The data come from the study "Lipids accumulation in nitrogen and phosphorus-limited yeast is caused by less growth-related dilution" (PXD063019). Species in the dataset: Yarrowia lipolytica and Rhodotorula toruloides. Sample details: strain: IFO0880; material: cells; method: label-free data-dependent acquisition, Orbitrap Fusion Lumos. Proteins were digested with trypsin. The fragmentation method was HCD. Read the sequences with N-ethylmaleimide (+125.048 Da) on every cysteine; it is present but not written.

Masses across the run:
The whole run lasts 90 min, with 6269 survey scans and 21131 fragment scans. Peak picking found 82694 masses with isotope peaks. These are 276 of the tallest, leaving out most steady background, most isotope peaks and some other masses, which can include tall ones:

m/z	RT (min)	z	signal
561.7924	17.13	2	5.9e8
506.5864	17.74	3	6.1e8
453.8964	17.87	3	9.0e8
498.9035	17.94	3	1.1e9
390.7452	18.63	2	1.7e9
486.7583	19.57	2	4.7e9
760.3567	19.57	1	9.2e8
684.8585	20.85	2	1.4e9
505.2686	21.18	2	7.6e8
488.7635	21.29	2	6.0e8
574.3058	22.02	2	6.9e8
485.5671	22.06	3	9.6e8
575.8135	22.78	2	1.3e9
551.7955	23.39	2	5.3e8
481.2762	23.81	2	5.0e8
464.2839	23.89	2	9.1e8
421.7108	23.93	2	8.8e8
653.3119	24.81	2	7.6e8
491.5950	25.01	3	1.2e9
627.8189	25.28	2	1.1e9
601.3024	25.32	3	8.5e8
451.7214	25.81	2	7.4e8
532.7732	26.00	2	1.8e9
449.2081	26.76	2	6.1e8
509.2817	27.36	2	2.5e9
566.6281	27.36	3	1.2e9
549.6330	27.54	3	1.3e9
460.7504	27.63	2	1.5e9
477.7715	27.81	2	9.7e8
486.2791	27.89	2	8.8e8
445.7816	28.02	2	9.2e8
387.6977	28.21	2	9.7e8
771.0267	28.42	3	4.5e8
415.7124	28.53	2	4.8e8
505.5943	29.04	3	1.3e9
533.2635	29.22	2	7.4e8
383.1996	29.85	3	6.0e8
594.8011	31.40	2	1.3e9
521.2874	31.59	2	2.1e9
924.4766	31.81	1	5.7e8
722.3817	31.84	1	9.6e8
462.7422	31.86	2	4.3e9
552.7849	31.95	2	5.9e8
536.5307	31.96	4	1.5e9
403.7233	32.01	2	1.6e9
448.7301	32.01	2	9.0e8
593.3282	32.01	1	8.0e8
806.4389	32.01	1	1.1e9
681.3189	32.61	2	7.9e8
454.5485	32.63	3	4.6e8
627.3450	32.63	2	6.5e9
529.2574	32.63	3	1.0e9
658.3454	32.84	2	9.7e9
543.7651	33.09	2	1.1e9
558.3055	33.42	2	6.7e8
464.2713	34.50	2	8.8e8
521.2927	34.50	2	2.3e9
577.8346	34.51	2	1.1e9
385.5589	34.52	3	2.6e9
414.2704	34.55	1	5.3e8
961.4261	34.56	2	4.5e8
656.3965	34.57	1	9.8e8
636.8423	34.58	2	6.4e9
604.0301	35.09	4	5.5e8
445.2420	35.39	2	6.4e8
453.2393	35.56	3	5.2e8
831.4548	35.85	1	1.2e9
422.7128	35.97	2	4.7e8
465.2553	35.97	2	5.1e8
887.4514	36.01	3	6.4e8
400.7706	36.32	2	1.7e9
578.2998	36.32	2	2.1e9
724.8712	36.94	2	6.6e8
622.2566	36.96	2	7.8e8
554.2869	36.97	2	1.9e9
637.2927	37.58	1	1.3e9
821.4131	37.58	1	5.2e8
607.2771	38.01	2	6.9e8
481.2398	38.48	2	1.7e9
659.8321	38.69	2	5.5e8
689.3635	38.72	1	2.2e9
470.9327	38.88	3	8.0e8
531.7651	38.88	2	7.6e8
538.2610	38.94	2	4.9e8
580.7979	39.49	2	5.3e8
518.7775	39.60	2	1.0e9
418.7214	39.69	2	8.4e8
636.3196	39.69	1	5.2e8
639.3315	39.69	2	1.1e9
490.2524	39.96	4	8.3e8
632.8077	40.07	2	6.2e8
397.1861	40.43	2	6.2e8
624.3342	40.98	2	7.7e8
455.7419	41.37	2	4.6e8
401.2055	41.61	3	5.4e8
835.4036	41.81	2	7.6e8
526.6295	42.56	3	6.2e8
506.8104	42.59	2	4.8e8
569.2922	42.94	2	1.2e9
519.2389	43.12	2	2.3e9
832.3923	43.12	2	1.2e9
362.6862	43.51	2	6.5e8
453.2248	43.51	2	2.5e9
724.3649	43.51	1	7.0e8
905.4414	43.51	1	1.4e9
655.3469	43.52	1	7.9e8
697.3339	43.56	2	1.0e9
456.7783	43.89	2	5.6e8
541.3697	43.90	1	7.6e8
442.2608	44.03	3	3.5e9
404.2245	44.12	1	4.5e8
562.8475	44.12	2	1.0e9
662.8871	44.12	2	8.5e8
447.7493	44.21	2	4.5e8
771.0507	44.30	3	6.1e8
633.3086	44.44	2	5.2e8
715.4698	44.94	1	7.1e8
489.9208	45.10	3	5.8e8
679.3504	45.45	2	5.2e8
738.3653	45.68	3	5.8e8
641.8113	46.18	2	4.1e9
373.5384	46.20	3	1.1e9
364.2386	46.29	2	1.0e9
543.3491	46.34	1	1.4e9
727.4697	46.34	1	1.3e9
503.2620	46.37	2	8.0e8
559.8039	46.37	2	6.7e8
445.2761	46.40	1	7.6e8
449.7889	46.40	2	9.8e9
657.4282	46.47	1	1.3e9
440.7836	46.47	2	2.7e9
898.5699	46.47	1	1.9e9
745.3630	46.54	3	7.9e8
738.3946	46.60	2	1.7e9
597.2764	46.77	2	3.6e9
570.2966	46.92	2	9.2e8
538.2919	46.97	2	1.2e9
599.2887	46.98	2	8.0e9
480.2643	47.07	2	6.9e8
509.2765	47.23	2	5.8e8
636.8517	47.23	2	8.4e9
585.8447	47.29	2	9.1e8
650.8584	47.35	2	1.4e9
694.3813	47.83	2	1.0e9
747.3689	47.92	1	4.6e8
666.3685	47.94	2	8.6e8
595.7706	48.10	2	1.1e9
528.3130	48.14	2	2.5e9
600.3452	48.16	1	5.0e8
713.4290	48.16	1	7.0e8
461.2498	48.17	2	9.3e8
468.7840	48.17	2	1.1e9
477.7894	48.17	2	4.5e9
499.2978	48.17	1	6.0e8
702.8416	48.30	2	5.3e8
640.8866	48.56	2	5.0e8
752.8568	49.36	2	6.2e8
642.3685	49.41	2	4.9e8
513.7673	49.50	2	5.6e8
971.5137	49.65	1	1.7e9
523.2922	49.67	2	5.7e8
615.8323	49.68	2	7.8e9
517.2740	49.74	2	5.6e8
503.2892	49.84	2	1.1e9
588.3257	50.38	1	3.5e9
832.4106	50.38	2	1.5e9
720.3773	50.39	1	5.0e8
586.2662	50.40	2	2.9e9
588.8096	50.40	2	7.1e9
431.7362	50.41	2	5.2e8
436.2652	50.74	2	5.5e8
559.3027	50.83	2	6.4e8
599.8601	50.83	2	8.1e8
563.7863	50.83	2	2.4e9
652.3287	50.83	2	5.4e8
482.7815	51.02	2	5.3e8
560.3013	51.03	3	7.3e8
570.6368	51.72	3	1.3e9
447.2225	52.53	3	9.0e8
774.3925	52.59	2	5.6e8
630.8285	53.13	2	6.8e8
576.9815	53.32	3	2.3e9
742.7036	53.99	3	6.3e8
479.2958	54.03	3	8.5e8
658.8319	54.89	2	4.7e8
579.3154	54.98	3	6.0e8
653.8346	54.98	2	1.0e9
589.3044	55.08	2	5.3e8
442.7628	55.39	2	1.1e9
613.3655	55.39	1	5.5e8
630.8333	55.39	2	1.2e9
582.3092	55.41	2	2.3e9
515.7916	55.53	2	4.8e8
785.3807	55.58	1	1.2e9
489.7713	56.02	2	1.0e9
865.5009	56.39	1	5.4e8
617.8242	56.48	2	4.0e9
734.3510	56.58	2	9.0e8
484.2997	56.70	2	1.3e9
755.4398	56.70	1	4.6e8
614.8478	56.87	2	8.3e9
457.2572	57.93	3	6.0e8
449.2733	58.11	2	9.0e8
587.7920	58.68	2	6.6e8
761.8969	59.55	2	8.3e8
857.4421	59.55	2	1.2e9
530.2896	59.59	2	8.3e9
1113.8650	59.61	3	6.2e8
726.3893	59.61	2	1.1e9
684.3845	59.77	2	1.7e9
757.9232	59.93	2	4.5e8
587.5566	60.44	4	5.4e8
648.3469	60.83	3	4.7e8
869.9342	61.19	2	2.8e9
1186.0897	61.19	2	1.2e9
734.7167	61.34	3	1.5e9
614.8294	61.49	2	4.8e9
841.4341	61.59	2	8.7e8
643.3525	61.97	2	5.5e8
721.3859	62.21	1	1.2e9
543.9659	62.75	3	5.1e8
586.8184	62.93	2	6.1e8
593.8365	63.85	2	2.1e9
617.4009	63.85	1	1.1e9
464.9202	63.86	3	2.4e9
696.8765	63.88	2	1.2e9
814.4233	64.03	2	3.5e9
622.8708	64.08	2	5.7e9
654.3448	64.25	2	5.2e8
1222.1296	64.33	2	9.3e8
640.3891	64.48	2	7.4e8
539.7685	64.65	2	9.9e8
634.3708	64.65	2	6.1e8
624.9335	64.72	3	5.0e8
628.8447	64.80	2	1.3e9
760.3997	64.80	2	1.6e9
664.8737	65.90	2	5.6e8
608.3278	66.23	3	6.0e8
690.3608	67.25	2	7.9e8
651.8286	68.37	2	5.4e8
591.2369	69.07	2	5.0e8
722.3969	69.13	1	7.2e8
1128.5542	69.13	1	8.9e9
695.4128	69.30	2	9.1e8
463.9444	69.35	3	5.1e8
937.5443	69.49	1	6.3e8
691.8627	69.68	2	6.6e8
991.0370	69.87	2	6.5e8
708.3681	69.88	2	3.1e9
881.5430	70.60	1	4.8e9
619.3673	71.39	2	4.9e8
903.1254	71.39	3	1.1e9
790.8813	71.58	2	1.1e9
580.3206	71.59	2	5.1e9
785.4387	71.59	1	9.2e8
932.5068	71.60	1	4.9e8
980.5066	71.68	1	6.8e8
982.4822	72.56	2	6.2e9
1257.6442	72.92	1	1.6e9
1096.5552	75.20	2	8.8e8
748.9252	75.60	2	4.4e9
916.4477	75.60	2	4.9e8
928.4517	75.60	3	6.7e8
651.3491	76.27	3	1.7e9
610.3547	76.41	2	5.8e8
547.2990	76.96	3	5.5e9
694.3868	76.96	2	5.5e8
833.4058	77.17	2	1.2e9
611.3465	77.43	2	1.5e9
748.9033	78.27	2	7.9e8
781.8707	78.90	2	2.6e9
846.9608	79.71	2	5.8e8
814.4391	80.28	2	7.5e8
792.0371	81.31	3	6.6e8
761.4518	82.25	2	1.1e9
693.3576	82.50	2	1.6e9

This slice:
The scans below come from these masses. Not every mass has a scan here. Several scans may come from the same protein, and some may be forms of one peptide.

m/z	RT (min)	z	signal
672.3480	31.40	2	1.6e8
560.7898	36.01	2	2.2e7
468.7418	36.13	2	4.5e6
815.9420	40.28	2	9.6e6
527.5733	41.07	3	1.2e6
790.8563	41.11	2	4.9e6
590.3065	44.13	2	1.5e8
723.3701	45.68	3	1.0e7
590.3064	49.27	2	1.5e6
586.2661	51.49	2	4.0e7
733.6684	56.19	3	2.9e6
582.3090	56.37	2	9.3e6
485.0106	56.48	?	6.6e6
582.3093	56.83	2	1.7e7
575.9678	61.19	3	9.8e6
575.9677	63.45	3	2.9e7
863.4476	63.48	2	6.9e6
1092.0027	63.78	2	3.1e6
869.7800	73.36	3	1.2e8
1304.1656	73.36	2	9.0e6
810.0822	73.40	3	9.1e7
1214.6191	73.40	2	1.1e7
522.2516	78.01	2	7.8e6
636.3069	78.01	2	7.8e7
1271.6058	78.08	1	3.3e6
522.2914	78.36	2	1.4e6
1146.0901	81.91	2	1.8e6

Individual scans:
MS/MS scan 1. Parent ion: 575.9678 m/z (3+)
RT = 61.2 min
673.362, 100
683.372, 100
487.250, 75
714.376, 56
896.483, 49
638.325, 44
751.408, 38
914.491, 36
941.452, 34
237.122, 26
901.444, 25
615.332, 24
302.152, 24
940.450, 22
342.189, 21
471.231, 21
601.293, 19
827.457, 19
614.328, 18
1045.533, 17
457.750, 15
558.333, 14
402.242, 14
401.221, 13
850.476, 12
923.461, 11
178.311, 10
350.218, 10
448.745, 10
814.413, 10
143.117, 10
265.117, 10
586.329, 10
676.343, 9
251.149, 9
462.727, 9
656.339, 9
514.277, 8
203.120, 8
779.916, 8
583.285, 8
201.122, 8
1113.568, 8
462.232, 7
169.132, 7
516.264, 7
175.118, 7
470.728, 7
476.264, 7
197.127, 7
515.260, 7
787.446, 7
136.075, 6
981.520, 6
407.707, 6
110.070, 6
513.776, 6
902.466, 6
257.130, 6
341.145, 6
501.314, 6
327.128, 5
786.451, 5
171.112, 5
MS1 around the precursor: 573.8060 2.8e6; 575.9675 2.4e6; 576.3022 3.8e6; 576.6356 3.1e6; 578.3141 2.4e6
Matches:
  TYLHVPNDLDGVNLR [0.99]
From: Pre-mRNA-processing factor 17 (FGENESH: predicted gene_10.216, A0A0K3CKP2)
Annotated peaks: imm(H) (110.070), imm(Y) (136.075), y1 (175.118), a2 (237.122), b2 (265.117), internal PND (327.128), internal LHV (350.218), y3 (402.242), b8 2+ (470.728), y4 (501.314), b4 (515.260), y5 (558.333), b5 (614.328), y6-NH3 (656.339), y6 (673.362), y7 (786.451), b8 (940.450)

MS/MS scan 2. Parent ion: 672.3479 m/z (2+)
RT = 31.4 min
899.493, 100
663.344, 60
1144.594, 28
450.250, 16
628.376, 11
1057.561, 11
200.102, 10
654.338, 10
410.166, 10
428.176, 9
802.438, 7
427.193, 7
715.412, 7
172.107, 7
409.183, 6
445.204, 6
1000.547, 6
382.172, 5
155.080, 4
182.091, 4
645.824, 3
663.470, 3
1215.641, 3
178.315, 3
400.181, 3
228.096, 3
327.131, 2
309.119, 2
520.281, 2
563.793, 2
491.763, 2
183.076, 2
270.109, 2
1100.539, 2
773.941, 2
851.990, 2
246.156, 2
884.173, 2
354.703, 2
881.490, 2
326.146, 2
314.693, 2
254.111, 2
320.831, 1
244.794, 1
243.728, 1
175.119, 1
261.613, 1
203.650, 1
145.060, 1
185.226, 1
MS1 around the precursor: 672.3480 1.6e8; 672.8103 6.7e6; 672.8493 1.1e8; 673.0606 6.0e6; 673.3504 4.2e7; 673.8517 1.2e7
Matches:
  QASGTPSSPTALAR [0.99]
From: BY PROTMAP: gi|472585335|gb|EMS22889.1| CCR4-NOT transcription complex subunit 2 [Rhodosporidium toruloides NP11] gi|647399555|emb|CDR44413.1| RHTO0S09e03906g1_1 [Rhodosporidium toruloides] (FGENESH: predicted gene_11.184, A0A0K3CM99)
Annotated peaks: internal SG (145.060), a2 (172.107), y1 (175.119), b2-H2O (182.091), b2-NH3 (183.076), b2 (200.102), y2 (246.156), b3-NH3 (270.109), b4-H2O (326.146), b4-NH3 (327.131), b5-H2O (427.193), b5-NH3 (428.176), b5 (445.204), y9 2+ (450.250), y11-H2O 2+ (520.281), y12-H2O 2+ (563.793), y6 (628.376), precursor-H2O 2+ (663.344), y7 (715.412), y8 (802.438), y9-H2O (881.490), y9 (899.493), y10 (1000.547), y11 (1057.561), y12 (1144.594), y13 (1215.641)

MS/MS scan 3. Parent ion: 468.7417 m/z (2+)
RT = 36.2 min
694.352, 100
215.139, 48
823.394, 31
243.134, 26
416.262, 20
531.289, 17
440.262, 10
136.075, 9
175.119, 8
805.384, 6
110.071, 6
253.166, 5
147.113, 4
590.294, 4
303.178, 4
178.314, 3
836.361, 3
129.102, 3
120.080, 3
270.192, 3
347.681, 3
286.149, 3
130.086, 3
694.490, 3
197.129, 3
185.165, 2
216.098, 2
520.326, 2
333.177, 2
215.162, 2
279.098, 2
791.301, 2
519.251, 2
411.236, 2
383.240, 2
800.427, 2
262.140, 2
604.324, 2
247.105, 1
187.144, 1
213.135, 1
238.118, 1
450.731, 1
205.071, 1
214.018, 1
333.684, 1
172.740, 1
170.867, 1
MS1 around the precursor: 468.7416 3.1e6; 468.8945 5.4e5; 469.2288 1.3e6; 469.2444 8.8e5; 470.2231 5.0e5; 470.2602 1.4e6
Matches:
  LEYDLQR [0.99]
From: Inositol-3-phosphate synthase (FGENESH: predicted gene_12.62, A0A0K3CS79)
Annotated peaks: imm(Y) (136.075), y1 (175.119), a2 (215.139), b2 (243.134), internal YD (279.098), y2-NH3 (286.149), y2 (303.178), y5 2+ (347.681), y3 (416.262), y4 (531.289), y5 (694.352), y6-H2O (805.384), y6 (823.394)

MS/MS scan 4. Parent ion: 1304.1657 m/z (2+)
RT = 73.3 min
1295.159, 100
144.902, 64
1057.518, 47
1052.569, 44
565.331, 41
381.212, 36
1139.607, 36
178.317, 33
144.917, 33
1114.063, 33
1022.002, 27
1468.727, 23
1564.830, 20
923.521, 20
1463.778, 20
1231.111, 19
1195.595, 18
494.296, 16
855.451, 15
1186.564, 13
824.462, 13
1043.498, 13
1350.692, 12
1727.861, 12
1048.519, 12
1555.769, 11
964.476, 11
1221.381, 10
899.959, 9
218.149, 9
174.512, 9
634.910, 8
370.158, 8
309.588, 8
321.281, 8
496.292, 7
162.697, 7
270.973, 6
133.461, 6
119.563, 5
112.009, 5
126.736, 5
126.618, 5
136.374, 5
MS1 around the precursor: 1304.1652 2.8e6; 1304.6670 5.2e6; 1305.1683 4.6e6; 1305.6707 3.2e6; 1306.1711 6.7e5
Matches:
  RPLESIQVESPNLTYAEDALYAK [0.99]
From: Inositol-3-phosphate synthase (FGENESH: predicted gene_12.62, A0A0K3CS79)
Annotated peaks: y2 (218.149), y3 (381.212), y4 (494.296), b4 (496.292), y5 (565.331), b7 (824.462), b15-H2O 2+ (855.451), b16 2+ (899.959), b8 (923.521), b17 2+ (964.476), b18 2+ (1022.002), y9 (1043.498), b19-H2O 2+ (1048.519), b9 (1052.569), b19 2+ (1057.518), b20 2+ (1114.063), b10 (1139.607), b21 2+ (1195.595), b22 2+ (1231.111), precursor-H2O 2+ (1295.159), b12 (1350.692), b13 (1463.778), y13 (1468.727), y14 (1555.769), b14 (1564.830)

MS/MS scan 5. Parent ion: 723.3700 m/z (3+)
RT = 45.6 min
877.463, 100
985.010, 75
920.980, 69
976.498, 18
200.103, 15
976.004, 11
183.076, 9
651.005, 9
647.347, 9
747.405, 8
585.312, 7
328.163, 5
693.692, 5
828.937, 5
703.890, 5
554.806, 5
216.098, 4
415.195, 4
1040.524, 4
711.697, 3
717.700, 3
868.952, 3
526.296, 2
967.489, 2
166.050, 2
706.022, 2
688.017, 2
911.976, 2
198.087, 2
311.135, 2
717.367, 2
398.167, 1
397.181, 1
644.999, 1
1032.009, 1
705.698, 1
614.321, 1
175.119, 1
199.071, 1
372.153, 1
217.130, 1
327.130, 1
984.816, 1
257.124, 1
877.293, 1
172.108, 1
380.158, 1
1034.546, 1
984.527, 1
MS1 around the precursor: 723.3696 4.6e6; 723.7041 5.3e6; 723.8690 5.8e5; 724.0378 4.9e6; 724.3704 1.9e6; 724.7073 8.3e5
Matches:
  AQQSPYSLGQGPPPGRFPQR [0.99]
From: BY PROTMAP: gi|472585335|gb|EMS22889.1| CCR4-NOT transcription complex subunit 2 [Rhodosporidium toruloides NP11] gi|647399555|emb|CDR44413.1| RHTO0S09e03906g1_1 [Rhodosporidium toruloides] (FGENESH: predicted gene_11.184, A0A0K3CM99)
Annotated peaks: a2 (172.108), y1 (175.119), b2-NH3 (183.076), internal QS-H2O (198.087), b2 (200.103), internal QS (216.098), internal QQ (257.124), b3-NH3 (311.135), b3 (328.163), b4-H2O (397.181), b4-NH3 (398.167), b4 (415.195), y9 2+ (526.296), y10 2+ (554.806), y17 3+ (614.321), y12 2+ (647.347), y13 2+ (703.890), precursor-H2O 3+ (717.367), precursor-NH3 3+ (717.700), y14 2+ (747.405), y15 2+ (828.937), y16-NH3 2+ (868.952), y16 2+ (877.463), y17-H2O 2+ (911.976), y17 2+ (920.980), y18-H2O 2+ (976.004), y18-NH3 2+ (976.498), y18 2+ (985.010), y19-NH3 2+ (1040.524)

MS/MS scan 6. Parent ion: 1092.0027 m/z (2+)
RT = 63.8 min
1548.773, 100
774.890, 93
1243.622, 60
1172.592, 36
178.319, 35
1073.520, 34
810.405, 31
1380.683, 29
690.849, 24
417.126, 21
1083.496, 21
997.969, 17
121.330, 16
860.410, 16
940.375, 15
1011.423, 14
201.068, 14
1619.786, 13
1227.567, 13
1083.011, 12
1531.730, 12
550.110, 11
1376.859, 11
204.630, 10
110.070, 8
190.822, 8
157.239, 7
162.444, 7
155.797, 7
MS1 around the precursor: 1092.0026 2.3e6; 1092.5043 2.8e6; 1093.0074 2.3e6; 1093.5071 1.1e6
Matches:
  GMCFAPAHAVNVEENEIAR [0.99]
From: Coronin (FGENESH: predicted gene_1.555, A0A0K3C4W7)
Annotated peaks: imm(H) (110.070), b3 (417.126), y12 2+ (690.849), y14 2+ (774.890), y15 2+ (810.405), y7 (860.410), b8 (940.375), y17 2+ (997.969), b9 (1011.423), y9 (1073.520), precursor-H2O 2+ (1083.011), precursor-NH3 2+ (1083.496), y10 (1172.592), y11 (1243.622), y12 (1380.683), y14-NH3 (1531.730), y14 (1548.773), y15 (1619.786)

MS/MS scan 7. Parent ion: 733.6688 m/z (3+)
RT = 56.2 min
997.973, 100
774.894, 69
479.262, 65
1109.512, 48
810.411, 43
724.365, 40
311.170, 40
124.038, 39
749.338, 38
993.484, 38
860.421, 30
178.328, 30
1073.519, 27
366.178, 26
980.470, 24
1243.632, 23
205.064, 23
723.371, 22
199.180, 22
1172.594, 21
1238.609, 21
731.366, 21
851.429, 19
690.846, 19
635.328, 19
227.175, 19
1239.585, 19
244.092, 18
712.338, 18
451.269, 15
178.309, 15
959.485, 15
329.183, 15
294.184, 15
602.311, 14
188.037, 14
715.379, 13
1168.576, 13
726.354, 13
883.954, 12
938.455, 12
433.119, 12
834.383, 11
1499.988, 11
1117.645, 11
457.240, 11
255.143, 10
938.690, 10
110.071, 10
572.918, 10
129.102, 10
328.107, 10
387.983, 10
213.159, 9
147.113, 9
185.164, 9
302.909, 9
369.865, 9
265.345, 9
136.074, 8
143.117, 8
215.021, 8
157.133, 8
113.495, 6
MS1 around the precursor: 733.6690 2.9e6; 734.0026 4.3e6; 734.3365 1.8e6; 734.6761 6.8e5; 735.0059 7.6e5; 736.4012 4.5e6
Compared with scan 6, this peptide measures about 15.99 Da heavier. Shared peaks include that scan's y7, y9, y10, y11, y12 2+, y14 2+, y15 2+ and y17 2+. Moved by the same mass: that scan's b3 to 433.119.
Matches:
  GM(ox)CFAPAHAVNVEENEIAR [0.99]
From: Coronin (FGENESH: predicted gene_1.555, A0A0K3C4W7)
Annotated peaks: imm(H) (110.071), b2 (205.064), b3 (433.119), y12 2+ (690.846), precursor-CH4SO 3+ (712.338), y13 2+ (726.354), y6 (731.366), y14 2+ (774.894), y15 2+ (810.411), y7 (860.421), y16 2+ (883.954), y8 (959.485), y17 2+ (997.973), y9 (1073.519), y10 (1172.594), y11 (1243.632)

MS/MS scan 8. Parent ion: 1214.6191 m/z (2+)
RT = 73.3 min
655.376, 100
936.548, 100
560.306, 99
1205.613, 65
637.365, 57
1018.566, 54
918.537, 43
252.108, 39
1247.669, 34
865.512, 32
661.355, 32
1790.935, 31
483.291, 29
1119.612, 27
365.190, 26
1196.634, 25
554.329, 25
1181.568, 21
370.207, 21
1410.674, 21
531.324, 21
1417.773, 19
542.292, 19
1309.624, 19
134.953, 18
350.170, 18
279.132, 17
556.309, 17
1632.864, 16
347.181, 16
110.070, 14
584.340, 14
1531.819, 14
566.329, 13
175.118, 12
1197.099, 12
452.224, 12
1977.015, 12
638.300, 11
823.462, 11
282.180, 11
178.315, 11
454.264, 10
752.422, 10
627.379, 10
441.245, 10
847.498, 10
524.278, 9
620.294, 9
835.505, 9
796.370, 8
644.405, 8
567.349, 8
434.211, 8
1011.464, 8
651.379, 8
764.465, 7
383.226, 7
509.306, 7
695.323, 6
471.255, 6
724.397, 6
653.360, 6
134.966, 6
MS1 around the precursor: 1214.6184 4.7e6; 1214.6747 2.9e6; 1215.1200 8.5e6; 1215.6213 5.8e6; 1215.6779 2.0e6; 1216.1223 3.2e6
Matches:
  HNISWGTTNGIQTPNYIGSLVR [0.99]
From: Inositol-3-phosphate synthase (FGENESH: predicted gene_12.62, A0A0K3CS79)
Annotated peaks: imm(H) (110.070), y1 (175.118), b2 (252.108), b3-H2O (347.181), b3 (365.190), b4-H2O (434.211), b4 (452.224), y5 (531.324), b5-H2O (620.294), y6-NH3 (627.379), b5 (638.300), y6 (644.405), b6 (695.323), b7 (796.370), b9 (1011.464), y9 (1018.566), y10 (1119.612), b11 (1181.568), precursor-H2O 2+ (1205.613), y11 (1247.669), b12 (1309.624), b13 (1410.674), y13 (1417.773), y14 (1531.819), y15 (1632.864), y17 (1790.935), y18 (1977.015)

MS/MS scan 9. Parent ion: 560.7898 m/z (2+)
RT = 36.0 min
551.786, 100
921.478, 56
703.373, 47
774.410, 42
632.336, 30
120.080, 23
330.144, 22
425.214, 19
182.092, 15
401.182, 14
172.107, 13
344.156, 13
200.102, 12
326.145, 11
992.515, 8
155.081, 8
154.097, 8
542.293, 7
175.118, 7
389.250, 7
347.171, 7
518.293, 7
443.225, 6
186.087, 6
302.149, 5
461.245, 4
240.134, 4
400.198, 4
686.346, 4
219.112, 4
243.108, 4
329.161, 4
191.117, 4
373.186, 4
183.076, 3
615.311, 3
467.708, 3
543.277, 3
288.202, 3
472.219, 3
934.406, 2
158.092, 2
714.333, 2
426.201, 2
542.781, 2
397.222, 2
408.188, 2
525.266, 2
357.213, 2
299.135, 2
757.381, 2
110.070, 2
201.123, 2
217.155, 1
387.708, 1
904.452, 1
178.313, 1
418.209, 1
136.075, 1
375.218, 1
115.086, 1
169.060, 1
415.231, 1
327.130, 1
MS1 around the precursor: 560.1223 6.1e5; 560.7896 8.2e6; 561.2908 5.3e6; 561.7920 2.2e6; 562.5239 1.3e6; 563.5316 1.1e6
Matches:
  QAFAANETLR [0.99]
From: RHTO0S19e00980g1_1 (RHTO0S_19e00980g, A0A061BH03)
Annotated peaks: imm(F) (120.080), y1-NH3 (158.092), a2 (172.107), y1 (175.118), b2-H2O (182.092), b2-NH3 (183.076), internal AN (186.087), internal AF-CO (191.117), b2 (200.102), internal AF (219.112), y2 (288.202), b3-H2O (329.161), b3-NH3 (330.144), b3 (347.171), y7 2+ (387.708), y3 (389.250), b4-H2O (400.198), b4-NH3 (401.182), b4 (418.209), y8 2+ (461.245), b5-NH3 (472.219), y4 (518.293), precursor-H2O 2+ (551.786), y5-NH3 (615.311), y5 (632.336), y6-NH3 (686.346), y6 (703.373), y7-NH3 (757.381), y7 (774.410), y8-NH3 (904.452), y8 (921.478), y9 (992.515)

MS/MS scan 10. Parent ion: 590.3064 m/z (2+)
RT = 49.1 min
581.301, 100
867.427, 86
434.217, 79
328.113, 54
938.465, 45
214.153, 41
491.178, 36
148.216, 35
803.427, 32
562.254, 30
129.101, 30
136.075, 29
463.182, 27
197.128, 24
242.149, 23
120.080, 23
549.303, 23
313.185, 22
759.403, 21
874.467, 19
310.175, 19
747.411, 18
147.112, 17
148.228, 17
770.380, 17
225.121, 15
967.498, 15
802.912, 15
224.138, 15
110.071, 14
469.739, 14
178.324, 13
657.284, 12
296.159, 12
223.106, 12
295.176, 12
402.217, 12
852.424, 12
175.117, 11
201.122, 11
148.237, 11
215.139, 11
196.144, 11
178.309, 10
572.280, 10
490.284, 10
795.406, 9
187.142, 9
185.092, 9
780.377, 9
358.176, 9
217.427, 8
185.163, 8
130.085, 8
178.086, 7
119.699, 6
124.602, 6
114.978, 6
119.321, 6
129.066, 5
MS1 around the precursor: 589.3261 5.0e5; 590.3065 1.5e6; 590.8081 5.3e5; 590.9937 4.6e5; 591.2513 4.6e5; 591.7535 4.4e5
Matches:
  QLAPLM(ox)AEYK [0.99]
From: Inositol-3-phosphate synthase (FGENESH: predicted gene_12.62, A0A0K3CS79)
Annotated peaks: y1-H2O (129.101), y1-NH3 (130.085), imm(Y) (136.075), y1 (147.112), a2 (214.153), b2-H2O (224.138), b2-NH3 (225.121), b2 (242.149), b3-H2O (295.176), b3-NH3 (296.159), y2 (310.175), b3 (313.185), internal PLM(ox) (358.176), y7-CH4SO 2+ (402.217), y7 2+ (434.217), y8 2+ (469.739), precursor-H2O 2+ (581.301), y5 (657.284), y6 (770.380), y7-CH4SO (803.427), b8-H2O (852.424), y7 (867.427), y8-CH4SO (874.467), y8 (938.465)

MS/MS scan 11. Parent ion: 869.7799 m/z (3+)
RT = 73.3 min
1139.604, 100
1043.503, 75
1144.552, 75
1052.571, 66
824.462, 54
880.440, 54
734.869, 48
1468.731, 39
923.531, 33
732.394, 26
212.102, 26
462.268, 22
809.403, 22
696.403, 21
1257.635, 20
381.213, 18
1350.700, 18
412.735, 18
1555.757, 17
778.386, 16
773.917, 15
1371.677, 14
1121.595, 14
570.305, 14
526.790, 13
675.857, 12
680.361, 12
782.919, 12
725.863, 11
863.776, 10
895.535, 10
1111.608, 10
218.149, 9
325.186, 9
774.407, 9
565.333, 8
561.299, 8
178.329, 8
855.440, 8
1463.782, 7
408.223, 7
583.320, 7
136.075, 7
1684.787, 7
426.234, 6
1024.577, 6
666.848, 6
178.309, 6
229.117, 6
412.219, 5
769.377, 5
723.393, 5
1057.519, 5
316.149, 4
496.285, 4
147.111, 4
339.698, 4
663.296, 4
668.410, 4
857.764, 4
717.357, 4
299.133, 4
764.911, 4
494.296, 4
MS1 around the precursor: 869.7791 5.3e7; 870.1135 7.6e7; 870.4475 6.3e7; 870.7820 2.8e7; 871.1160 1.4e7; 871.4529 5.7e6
The same neutral mass as scan 4, at another charge and at about the same time. The peaks in common include that scan's b19 2+, y2, y3, y4, y5, y9, y13 and y14.
Matches:
  RPLESIQVESPNLTYAEDALYAK [0.99]
From: Inositol-3-phosphate synthase (FGENESH: predicted gene_12.62, A0A0K3CS79)
Annotated peaks: imm(Y) (136.075), y1 (147.111), internal PN (212.102), y2 (218.149), internal VE (229.117), internal SPN (299.133), internal VES (316.149), internal PNL (325.186), b6-H2O 2+ (339.698), y3 (381.213), internal SPNL (412.219), b7 2+ (412.735), internal PNLT (426.234), b8 2+ (462.268), y4 (494.296), b4 (496.285), b9 2+ (526.790), b10-H2O 2+ (561.299), y5 (565.333), b10 2+ (570.305), b5 (583.320), b12-H2O 2+ (666.848), a6 (668.410), b12 2+ (675.857), y6 (680.361), b6 (696.403), b13-H2O 2+ (723.393), y13-H2O 2+ (725.863), b13 2+ (732.394), y13 2+ (734.869), y14-H2O 2+ (769.377), b14-H2O 2+ (773.917), b14-NH3 2+ (774.407), y14 2+ (778.386), b14 2+ (782.919), y7 (809.403), b7 (824.462), b15-H2O 2+ (855.440), precursor-H2O 3+ (863.776), y8 (880.440), a8 (895.535), b8 (923.531), a9 (1024.577), y9 (1043.503), b9 (1052.571), b19 2+ (1057.519), a10 (1111.608), b10-H2O (1121.595), b10 (1139.604), y10 (1144.552), y11 (1257.635), b12 (1350.700), y12 (1371.677), b13 (1463.782), y13 (1468.731), y14 (1555.757)

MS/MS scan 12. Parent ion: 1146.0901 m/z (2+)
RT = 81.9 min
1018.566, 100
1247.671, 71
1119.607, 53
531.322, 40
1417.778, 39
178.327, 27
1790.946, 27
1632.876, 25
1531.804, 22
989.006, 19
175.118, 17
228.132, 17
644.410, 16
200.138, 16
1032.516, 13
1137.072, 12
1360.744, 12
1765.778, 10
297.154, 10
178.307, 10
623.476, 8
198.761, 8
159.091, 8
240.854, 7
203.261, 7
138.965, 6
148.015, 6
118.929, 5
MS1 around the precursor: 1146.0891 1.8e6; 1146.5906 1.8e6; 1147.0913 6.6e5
Against scan 8, the neutral mass is about 137.06 Da lighter. Recurring here: scan 8's y6, y9, y10, y11, y13, y14, y15 and y17. Moved by the same mass: that scan's b3 to 228.132 (b2 here).
Matches:
  NISWGTTNGIQTPNYIGSLVR [0.99]
From: Inositol-3-phosphate synthase (FGENESH: predicted gene_12.62, A0A0K3CS79)
Annotated peaks: imm(W) (159.091), y1 (175.118), a2 (200.138), b2 (228.132), b3-H2O (297.154), y5 (531.322), y6 (644.410), y18 2+ (989.006), y9 (1018.566), y19 2+ (1032.516), y10 (1119.607), precursor-H2O 2+ (1137.072), y11 (1247.671), y12 (1360.744), y13 (1417.778), y14 (1531.804), y15 (1632.876), y17 (1790.946)

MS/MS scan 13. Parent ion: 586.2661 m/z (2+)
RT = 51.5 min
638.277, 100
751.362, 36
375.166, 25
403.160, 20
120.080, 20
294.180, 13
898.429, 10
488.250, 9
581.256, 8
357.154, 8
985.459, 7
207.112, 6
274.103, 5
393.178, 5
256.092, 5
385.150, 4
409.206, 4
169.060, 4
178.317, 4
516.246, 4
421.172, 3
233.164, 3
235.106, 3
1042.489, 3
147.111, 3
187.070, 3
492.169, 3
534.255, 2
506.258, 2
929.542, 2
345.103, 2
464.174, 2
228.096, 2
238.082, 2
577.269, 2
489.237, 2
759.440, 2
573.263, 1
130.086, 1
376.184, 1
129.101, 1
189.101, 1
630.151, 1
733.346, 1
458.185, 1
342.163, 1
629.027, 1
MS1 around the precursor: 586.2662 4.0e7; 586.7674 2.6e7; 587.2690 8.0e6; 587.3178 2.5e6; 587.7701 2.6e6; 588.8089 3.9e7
Matches:
  EGSFIGGDDFK [0.99]
From: Inositol-3-phosphate synthase (FGENESH: predicted gene_12.62, A0A0K3CS79)
Annotated peaks: imm(F) (120.080), y1-H2O (129.101), y1-NH3 (130.086), y1 (147.111), b2-H2O (169.060), b2 (187.070), internal SF-CO (207.112), internal SF (235.106), b3-H2O (256.092), b3 (274.103), y2 (294.180), internal GGDD (345.103), y7 2+ (376.184), a4 (393.178), b4-H2O (403.160), y3 (409.206), b4 (421.172), a5 (506.258), b5-H2O (516.246), b5 (534.255), b6-H2O (573.263), y5 (581.256), y6 (638.277), y7-H2O (733.346), y7 (751.362), y8 (898.429), y9 (985.459), y10 (1042.489)

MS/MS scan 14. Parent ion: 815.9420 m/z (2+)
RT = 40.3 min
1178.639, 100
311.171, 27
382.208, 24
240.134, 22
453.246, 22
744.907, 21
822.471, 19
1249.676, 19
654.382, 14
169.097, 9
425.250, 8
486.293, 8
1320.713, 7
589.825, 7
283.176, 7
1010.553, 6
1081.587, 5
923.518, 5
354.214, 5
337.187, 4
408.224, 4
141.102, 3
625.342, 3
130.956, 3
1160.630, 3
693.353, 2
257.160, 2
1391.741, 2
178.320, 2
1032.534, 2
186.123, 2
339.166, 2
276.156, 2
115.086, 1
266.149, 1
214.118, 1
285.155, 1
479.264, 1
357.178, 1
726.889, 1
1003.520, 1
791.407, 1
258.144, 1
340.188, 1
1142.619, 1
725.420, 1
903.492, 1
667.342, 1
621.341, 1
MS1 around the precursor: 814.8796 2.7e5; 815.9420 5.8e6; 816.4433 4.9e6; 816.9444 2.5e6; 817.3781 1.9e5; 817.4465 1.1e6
Matches:
  AAPAAAPASTPAPAPIEK [0.99]
From: Coronin (FGENESH: predicted gene_1.555, A0A0K3C4W7)
Annotated peaks: a2 (115.086), internal AP-CO (141.102), internal AP (169.097), internal AAA (214.118), b3 (240.134), y2-H2O (258.144), internal PAP (266.149), y2 (276.156), a4 (283.176), b4 (311.171), internal PAPA (337.187), internal PIE (340.188), a5 (354.214), internal PAST (357.178), b5 (382.208), internal PAAAP (408.224), a6 (425.250), b6 (453.246), internal PAAAPA (479.264), y4 (486.293), y12 2+ (589.825), b8 (621.341), y13 2+ (625.342), y6 (654.382), y7 (725.420), y16 2+ (744.907), b10-H2O (791.407), y8 (822.471), y9 (923.518), y10 (1010.553), y11 (1081.587), y12-H2O (1160.630), y12 (1178.639), y13 (1249.676), y14 (1320.713), y15 (1391.741)

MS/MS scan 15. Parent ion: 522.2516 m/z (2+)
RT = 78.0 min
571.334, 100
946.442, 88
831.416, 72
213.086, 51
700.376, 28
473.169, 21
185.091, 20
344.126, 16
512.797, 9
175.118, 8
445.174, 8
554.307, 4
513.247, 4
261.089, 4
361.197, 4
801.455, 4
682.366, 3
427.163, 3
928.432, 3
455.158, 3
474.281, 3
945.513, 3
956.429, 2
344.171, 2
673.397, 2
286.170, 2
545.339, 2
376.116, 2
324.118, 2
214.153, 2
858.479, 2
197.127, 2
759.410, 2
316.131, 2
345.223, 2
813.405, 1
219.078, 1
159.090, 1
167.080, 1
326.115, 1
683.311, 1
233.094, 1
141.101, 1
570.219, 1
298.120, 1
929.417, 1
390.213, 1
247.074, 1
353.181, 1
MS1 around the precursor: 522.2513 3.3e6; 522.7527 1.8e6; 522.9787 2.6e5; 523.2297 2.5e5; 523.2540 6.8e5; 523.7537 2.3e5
Matches:
  PDMEPLWR [0.99]
From: Coronin (FGENESH: predicted gene_1.555, A0A0K3C4W7)
Annotated peaks: imm(W) (159.090), y1 (175.118), a2 (185.091), b2 (213.086), internal DM-CO (219.078), internal ME-CO (233.094), internal DM (247.074), internal ME (261.089), y4 2+ (286.170), a3 (316.131), b3-H2O (326.115), b3 (344.126), y2-NH3 (344.171), y2 (361.197), internal DME (376.116), a4 (445.174), b4-H2O (455.158), b4 (473.169), y3 (474.281), precursor-H2O 2+ (513.247), y4-NH3 (554.307), b5 (570.219), y4 (571.334), y5-H2O (682.366), b6 (683.311), y5 (700.376), y6-H2O (813.405), y6 (831.416), y7-H2O (928.432), y7-NH3 (929.417), y7 (946.442)

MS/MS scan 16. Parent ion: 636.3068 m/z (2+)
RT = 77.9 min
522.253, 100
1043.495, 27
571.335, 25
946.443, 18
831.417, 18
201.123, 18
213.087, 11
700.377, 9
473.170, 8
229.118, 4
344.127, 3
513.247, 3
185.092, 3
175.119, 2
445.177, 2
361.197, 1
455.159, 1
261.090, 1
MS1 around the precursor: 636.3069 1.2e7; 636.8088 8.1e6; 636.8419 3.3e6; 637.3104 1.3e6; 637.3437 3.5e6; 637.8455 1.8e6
Relative to scan 15, this peptide measures about 228.11 Da heavier. The two peak together, so the shorter may have broken off the longer in the ion source. The peaks in common include that scan's y1, y2, y4, y5, y6 and y7.
Matches:
  DLPDMEPLWR [0.99]
From: Coronin (FGENESH: predicted gene_1.555, A0A0K3C4W7)
Annotated peaks: y1 (175.119), internal PD-CO (185.092), a2 (201.123), internal PD (213.087), b2 (229.118), internal ME (261.090), internal PDM (344.127), y2 (361.197), internal PDME (473.170), y8-H2O 2+ (513.247), y8 2+ (522.253), y4 (571.335), y5 (700.377), y6 (831.417), y7 (946.443), y8 (1043.495)

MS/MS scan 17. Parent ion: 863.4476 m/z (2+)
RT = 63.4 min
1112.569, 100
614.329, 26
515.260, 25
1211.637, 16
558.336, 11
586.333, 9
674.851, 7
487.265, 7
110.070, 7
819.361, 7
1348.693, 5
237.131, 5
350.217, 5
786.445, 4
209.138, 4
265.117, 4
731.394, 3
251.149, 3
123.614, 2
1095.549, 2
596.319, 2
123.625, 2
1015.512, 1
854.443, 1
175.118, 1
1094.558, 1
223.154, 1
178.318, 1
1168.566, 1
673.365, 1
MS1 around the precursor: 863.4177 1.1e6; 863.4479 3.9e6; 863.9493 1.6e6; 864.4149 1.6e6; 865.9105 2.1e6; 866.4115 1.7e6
The same neutral mass as scan 1, in a different charge state, but 2 min later. The peaks in common include scan 1's b2, b4, b5, y1, y5, y6 and y7.
Matches:
  TYLHVPNDLDGVNLR [0.99]
From: Pre-mRNA-processing factor 17 (FGENESH: predicted gene_10.216, A0A0K3CKP2)
Annotated peaks: imm(H) (110.070), y1 (175.118), internal LH-CO (223.154), internal LH (251.149), b2 (265.117), internal LHV (350.217), a4 (487.265), b4 (515.260), y5 (558.336), a5 (586.333), b5-H2O (596.319), b5 (614.329), y6 (673.365), y12 2+ (674.851), y13 2+ (731.394), y7 (786.445), precursor-H2O 2+ (854.443), y9 (1015.512), y10-H2O (1094.558), y10-NH3 (1095.549), y10 (1112.569), b10 (1168.566), y11 (1211.637), y12 (1348.693)

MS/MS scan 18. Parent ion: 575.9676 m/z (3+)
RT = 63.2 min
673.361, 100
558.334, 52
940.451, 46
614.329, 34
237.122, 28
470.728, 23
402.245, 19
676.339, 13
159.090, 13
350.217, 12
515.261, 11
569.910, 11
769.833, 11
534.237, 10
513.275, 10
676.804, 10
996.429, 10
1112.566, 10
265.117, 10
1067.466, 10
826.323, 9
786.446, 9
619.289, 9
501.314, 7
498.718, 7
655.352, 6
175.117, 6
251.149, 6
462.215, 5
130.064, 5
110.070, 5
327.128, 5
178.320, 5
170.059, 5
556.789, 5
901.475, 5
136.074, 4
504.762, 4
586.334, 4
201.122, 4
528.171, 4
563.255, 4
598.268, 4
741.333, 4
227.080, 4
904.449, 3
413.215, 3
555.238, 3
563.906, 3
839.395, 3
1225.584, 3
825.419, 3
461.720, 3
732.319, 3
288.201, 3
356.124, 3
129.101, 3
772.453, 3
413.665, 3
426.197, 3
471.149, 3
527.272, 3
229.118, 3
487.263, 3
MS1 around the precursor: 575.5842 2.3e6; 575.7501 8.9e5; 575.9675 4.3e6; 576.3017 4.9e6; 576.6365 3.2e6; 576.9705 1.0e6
Same neutral mass as scan 17, in a different charge state and at about the same time. The peaks in common include that scan's b2, b4, b5, y1, y5, y6, y7 and y10.
Matches:
  TYLHVPNDLDGVNLR [0.99]
From: Pre-mRNA-processing factor 17 (FGENESH: predicted gene_10.216, A0A0K3CKP2)
Annotated peaks: imm(H) (110.070), imm(Y) (136.074), y1 (175.117), internal DL-CO (201.122), internal DL (229.118), a2 (237.122), internal LH (251.149), b2 (265.117), y2 (288.201), internal PND (327.128), internal LHV (350.217), y3 (402.245), b7 2+ (413.215), internal VPND (426.197), b8-H2O 2+ (461.720), b8-NH3 2+ (462.215), b8 2+ (470.728), a4 (487.263), y4 (501.314), b4 (515.261), b9 2+ (527.272), internal PNDLD (555.238), y10 2+ (556.789), y5 (558.334), a5 (586.334), b5 (614.329), y6-H2O (655.352), y6 (673.361), y7 (786.446), b7 (825.419), y8 (901.475), b8 (940.451), y10 (1112.566), b11 (1225.584)

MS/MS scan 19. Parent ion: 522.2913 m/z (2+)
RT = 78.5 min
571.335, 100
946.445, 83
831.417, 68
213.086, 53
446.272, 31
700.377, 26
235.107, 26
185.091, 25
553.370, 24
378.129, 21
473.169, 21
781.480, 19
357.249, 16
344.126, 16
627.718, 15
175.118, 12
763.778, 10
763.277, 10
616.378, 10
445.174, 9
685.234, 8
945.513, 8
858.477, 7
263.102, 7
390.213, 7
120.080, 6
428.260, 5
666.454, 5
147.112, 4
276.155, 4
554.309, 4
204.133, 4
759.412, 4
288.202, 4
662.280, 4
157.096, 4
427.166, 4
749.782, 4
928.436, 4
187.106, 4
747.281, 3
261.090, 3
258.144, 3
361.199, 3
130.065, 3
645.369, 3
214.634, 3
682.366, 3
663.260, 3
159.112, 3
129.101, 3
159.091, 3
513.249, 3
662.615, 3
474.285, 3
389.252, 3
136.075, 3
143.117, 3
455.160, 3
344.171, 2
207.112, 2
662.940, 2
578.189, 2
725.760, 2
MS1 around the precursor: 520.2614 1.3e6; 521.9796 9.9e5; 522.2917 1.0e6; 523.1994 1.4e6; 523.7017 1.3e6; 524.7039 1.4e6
Matches:
  DFDIPVPIK [0.98]
From: Pre-mRNA-processing factor 17 (FGENESH: predicted gene_10.216, A0A0K3CKP2)
Annotated peaks: imm(F) (120.080), y1-H2O (129.101), y1 (147.112), a2 (235.107), b2 (263.102), y3 (357.249), b3 (378.129), y5 (553.370), y6 (666.454), y7 (781.480)

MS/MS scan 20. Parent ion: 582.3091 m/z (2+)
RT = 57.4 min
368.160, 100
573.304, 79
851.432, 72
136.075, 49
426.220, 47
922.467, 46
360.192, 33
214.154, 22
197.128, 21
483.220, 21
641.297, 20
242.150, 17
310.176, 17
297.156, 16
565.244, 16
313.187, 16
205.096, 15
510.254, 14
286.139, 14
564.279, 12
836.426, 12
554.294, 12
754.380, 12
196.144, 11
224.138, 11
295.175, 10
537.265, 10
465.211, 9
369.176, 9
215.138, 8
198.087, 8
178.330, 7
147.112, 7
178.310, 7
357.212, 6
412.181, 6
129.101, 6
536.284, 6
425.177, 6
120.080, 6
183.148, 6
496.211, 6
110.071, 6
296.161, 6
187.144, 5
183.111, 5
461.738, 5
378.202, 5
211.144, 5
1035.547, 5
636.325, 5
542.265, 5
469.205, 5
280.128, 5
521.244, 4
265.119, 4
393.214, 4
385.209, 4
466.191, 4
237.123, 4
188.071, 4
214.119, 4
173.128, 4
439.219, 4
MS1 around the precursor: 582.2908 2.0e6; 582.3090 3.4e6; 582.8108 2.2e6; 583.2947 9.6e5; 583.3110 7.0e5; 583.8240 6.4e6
Relative to scan 10, the neutral mass is about 15.99 Da lighter. Shared peaks include that scan's b2, b3, y1 and y2. Moved by the same mass, divided by the ion's charge: scan 10's y5 to 641.297, y6 to 754.380, y7 to 851.432, y7 2+ to 426.220, y8 to 922.467.
Matches:
  QLAPLMAEYK [0.99]
From: Inositol-3-phosphate synthase (FGENESH: predicted gene_12.62, A0A0K3CS79)
Annotated peaks: y1-H2O (129.101), imm(Y) (136.075), y1 (147.112), internal PL-CO (183.148), internal PL (211.144), a2 (214.154), b2-H2O (224.138), b2 (242.150), b3-H2O (295.175), b3-NH3 (296.161), y2 (310.176), b3 (313.187), y6-NH3 2+ (369.176), b4-NH3 (393.214), y7 2+ (426.220), y3 (439.219), y8 2+ (461.738), y4 (510.254), internal PLMAE (542.265), precursor-H2O 2+ (573.304), y5 (641.297), y6 (754.380), b8-H2O (836.426), y7 (851.432), y8 (922.467), y9 (1035.547)

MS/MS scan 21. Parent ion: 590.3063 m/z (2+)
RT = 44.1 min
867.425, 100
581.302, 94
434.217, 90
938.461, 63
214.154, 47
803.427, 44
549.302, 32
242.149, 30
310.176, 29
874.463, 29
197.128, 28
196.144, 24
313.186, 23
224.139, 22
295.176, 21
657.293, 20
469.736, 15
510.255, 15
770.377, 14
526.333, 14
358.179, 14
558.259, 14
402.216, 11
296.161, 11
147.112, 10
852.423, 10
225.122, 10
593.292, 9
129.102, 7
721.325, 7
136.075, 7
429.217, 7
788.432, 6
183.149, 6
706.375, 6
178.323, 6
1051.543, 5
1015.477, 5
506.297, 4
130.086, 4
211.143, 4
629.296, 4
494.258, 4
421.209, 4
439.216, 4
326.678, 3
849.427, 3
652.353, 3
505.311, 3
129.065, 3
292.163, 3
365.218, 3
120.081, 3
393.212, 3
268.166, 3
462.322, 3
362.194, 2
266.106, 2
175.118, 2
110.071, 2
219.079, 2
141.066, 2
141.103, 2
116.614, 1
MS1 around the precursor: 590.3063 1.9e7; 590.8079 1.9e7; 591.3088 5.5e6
Same precursor as scan 10, but 5 min earlier. The peaks in common include scan 10's y1, y2, y5, y6, y7, y7 2+, y8 and y8 2+.
Matches:
  QLAPLM(ox)AEYK [0.99]
From: Inositol-3-phosphate synthase (FGENESH: predicted gene_12.62, A0A0K3CS79)
Annotated peaks: y1-H2O (129.102), y1-NH3 (130.086), imm(Y) (136.075), y1 (147.112), internal PL-CO (183.149), internal PL (211.143), a2 (214.154), internal M(ox)A (219.079), b2-H2O (224.139), b2-NH3 (225.122), b2 (242.149), y2-H2O (292.163), b3-H2O (295.176), b3-NH3 (296.161), y2 (310.176), b3 (313.186), internal PLM(ox) (358.179), b4-NH3 (393.212), y7-CH4SO 2+ (402.216), y3-H2O (421.209), internal APLM(ox) (429.217), y7 2+ (434.217), y3 (439.216), y8 2+ (469.736), b5-H2O (505.311), b5-NH3 (506.297), y4 (510.255), internal PLM(ox)AE (558.259), precursor-H2O 2+ (581.302), y5-CH4SO (593.292), b6-H2O (652.353), y5 (657.293), y6-CH4SO (706.375), internal PLM(ox)AEY (721.325), y6 (770.377), y7-CH4SO (803.427), b8-H2O (852.423), y7 (867.425), y8-CH4SO (874.463), y8 (938.461), b9-H2O (1015.477), y9 (1051.543)

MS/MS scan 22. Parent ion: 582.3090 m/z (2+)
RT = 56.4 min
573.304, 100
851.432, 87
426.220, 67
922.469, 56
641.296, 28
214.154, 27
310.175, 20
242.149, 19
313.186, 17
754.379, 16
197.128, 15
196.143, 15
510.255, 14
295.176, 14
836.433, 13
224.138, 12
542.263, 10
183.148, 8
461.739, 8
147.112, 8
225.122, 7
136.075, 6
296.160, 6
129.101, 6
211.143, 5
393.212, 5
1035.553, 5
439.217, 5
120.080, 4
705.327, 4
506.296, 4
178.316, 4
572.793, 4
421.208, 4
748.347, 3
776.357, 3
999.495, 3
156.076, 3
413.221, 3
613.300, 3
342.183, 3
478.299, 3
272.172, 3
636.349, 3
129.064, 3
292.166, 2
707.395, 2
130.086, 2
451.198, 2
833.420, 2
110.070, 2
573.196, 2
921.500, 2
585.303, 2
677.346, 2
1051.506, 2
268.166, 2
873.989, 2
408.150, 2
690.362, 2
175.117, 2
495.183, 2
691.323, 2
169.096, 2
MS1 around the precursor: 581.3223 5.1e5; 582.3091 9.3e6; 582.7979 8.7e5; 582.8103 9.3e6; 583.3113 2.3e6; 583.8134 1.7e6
The same precursor as scan 20. Recurring here: that scan's y4, y5, y6, y7, y7 2+, y8, y8 2+ and y9.
Matches:
  QLAPLMAEYK [0.99]
From: Inositol-3-phosphate synthase (FGENESH: predicted gene_12.62, A0A0K3CS79)
Annotated peaks: y1-H2O (129.101), y1-NH3 (130.086), imm(Y) (136.075), y1 (147.112), internal AP (169.096), internal PL-CO (183.148), internal PL (211.143), a2 (214.154), b2-H2O (224.138), b2-NH3 (225.122), b2 (242.149), y2-H2O (292.166), b3-H2O (295.176), b3-NH3 (296.160), y2 (310.175), b3 (313.186), internal PLM (342.183), b4-NH3 (393.212), internal APLM (413.221), y3-H2O (421.208), y7 2+ (426.220), y3 (439.217), y8 2+ (461.739), b5-NH3 (506.296), y4 (510.255), internal PLMAE (542.263), precursor-H2O 2+ (573.304), b6-H2O (636.349), y5 (641.296), internal PLMAEY (705.327), b7-H2O (707.395), y6 (754.379), y7-H2O (833.420), b8-H2O (836.433), y7 (851.432), y8 (922.469), b9-H2O (999.495), y9 (1035.553)

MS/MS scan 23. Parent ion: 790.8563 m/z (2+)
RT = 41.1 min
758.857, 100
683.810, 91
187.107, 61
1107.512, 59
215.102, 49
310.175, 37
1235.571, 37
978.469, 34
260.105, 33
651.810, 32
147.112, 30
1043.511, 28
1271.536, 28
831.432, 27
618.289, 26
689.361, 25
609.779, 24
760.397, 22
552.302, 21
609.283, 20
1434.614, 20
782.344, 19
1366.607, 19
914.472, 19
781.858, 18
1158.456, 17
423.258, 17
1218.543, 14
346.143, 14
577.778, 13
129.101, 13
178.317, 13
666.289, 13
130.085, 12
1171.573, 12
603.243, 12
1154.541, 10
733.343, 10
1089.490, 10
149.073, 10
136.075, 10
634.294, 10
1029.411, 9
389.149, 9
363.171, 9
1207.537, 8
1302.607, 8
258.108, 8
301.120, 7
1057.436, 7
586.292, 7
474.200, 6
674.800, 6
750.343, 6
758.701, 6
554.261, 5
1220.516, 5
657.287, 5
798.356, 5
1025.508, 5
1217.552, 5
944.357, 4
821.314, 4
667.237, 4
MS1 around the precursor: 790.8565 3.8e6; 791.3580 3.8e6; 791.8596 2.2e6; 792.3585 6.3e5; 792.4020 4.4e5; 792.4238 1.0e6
Matches:
  DVMQEM(ox)AAHELYK [0.99]
From: BY PROTMAP: gi|472585335|gb|EMS22889.1| CCR4-NOT transcription complex subunit 2 [Rhodosporidium toruloides NP11] gi|647399555|emb|CDR44413.1| RHTO0S09e03906g1_1 [Rhodosporidium toruloides] (FGENESH: predicted gene_11.184, A0A0K3CM99)
Annotated peaks: y1-H2O (129.101), y1-NH3 (130.085), imm(Y) (136.075), y1 (147.112), a2 (187.107), b2 (215.102), internal QE (258.108), internal MQ (260.105), y2 (310.175), b3 (346.143), internal MQE (389.149), y3 (423.258), b4 (474.200), y4 (552.302), y9 2+ (554.261), y10-CH4SO 2+ (586.292), b5 (603.243), y10-H2O 2+ (609.283), y10-NH3 2+ (609.779), y10 2+ (618.289), y11-CH4SO 2+ (651.810), y11-H2O 2+ (674.800), y11 2+ (683.810), y5 (689.361), y12 2+ (733.343), precursor-CH4SO 2+ (758.857), y6 (760.397), precursor-H2O 2+ (781.858), precursor-NH3 2+ (782.344), b7 (821.314), y7 (831.432), y8-CH4SO (914.472), y8 (978.469), b9 (1029.411), y9-CH4SO (1043.511), y9 (1107.512), b10 (1158.456), y10-CH4SO (1171.573), b11-CH4SO (1207.537), y10-H2O (1217.552), y10-NH3 (1218.543), y10 (1235.571), b11 (1271.536), y11-CH4SO (1302.607), y11 (1366.607)

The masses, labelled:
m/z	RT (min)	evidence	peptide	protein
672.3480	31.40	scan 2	QASGTPSSPTALAR	BY PROTMAP: gi|472585335|gb|EMS22889.1| CCR4-NOT transcription complex subunit 2 [Rhodosporidium toruloides NP11] gi|647399555|emb|CDR44413.1| RHTO0S09e03906g1_1 [Rhodosporidium toruloides] (A0A0K3CM99)
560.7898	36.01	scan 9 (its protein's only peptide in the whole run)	QAFAANETLR	RHTO0S19e00980g1_1 (A0A061BH03) (rests on one peptide)
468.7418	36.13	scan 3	LEYDLQR	Inositol-3-phosphate synthase (A0A0K3CS79)
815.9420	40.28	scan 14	AAPAAAPASTPAPAPIEK	Coronin (A0A0K3C4W7)
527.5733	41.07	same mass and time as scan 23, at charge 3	DVMQEM(ox)AAHELYK	BY PROTMAP: gi|472585335|gb|EMS22889.1| CCR4-NOT transcription complex subunit 2 [Rhodosporidium toruloides NP11] gi|647399555|emb|CDR44413.1| RHTO0S09e03906g1_1 [Rhodosporidium toruloides] (A0A0K3CM99)
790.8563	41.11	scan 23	DVMQEM(ox)AAHELYK	BY PROTMAP: gi|472585335|gb|EMS22889.1| CCR4-NOT transcription complex subunit 2 [Rhodosporidium toruloides NP11] gi|647399555|emb|CDR44413.1| RHTO0S09e03906g1_1 [Rhodosporidium toruloides] (A0A0K3CM99)
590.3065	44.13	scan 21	QLAPLM(ox)AEYK	Inositol-3-phosphate synthase (A0A0K3CS79)
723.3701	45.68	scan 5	AQQSPYSLGQGPPPGRFPQR	BY PROTMAP: gi|472585335|gb|EMS22889.1| CCR4-NOT transcription complex subunit 2 [Rhodosporidium toruloides NP11] gi|647399555|emb|CDR44413.1| RHTO0S09e03906g1_1 [Rhodosporidium toruloides] (A0A0K3CM99)
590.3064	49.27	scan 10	QLAPLM(ox)AEYK	Inositol-3-phosphate synthase (A0A0K3CS79)
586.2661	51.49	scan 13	EGSFIGGDDFK	Inositol-3-phosphate synthase (A0A0K3CS79)
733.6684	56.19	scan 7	GM(ox)CFAPAHAVNVEENEIAR	Coronin (A0A0K3C4W7)
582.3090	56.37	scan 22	QLAPLMAEYK	Inositol-3-phosphate synthase (A0A0K3CS79)
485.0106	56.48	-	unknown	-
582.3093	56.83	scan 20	QLAPLMAEYK	Inositol-3-phosphate synthase (A0A0K3CS79)
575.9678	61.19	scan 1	TYLHVPNDLDGVNLR	Pre-mRNA-processing factor 17 (A0A0K3CKP2)
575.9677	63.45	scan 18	TYLHVPNDLDGVNLR	Pre-mRNA-processing factor 17 (A0A0K3CKP2)
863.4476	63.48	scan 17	TYLHVPNDLDGVNLR	Pre-mRNA-processing factor 17 (A0A0K3CKP2)
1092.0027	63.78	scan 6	GMCFAPAHAVNVEENEIAR	Coronin (A0A0K3C4W7)
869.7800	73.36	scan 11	RPLESIQVESPNLTYAEDALYAK	Inositol-3-phosphate synthase (A0A0K3CS79)
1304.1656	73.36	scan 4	RPLESIQVESPNLTYAEDALYAK	Inositol-3-phosphate synthase (A0A0K3CS79)
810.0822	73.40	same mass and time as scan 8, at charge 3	HNISWGTTNGIQTPNYIGSLVR	Inositol-3-phosphate synthase (A0A0K3CS79)
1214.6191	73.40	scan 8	HNISWGTTNGIQTPNYIGSLVR	Inositol-3-phosphate synthase (A0A0K3CS79)
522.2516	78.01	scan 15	PDMEPLWR	Coronin (A0A0K3C4W7)
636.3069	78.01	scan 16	DLPDMEPLWR	Coronin (A0A0K3C4W7)
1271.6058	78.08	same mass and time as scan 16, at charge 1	DLPDMEPLWR	Coronin (A0A0K3C4W7)
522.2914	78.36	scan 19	DFDIPVPIK	Pre-mRNA-processing factor 17 (A0A0K3CKP2)
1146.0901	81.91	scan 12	NISWGTTNGIQTPNYIGSLVR	Inositol-3-phosphate synthase (A0A0K3CS79)

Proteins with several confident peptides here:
- Scans 1, 17, 18 and 19: 2 peptides of Pre-mRNA-processing factor 17 (FGENESH: predicted gene_10.216, A0A0K3CKP2). These scans cover residues 322-336 and 514-522 of its 647 residues.
- Scans 2, 5 and 23: 3 peptides of BY PROTMAP: gi|472585335|gb|EMS22889.1| CCR4-NOT transcription complex subunit 2 [Rhodosporidium toruloides NP11] gi|647399555|emb|CDR44413.1| RHTO0S09e03906g1_1 [Rhodosporidium toruloides] (FGENESH: predicted gene_11.184, A0A0K3CM99). These scans cover residues 4-37 and 443-455 of its 515 residues.
- Scans 3, 4, 8, 10, 11, 12, 13, 20, 21 and 22: 6 peptides of Inositol-3-phosphate synthase (FGENESH: predicted gene_12.62, A0A0K3CS79). These scans cover residues 54-76, 140-161, 214-230 and 354-364 of its 588 residues.
- Scans 6, 7, 14, 15 and 16: 4 peptides of Coronin (FGENESH: predicted gene_1.555, A0A0K3C4W7). These scans cover residues 125-134, 322-340 and 415-432 of its 525 residues.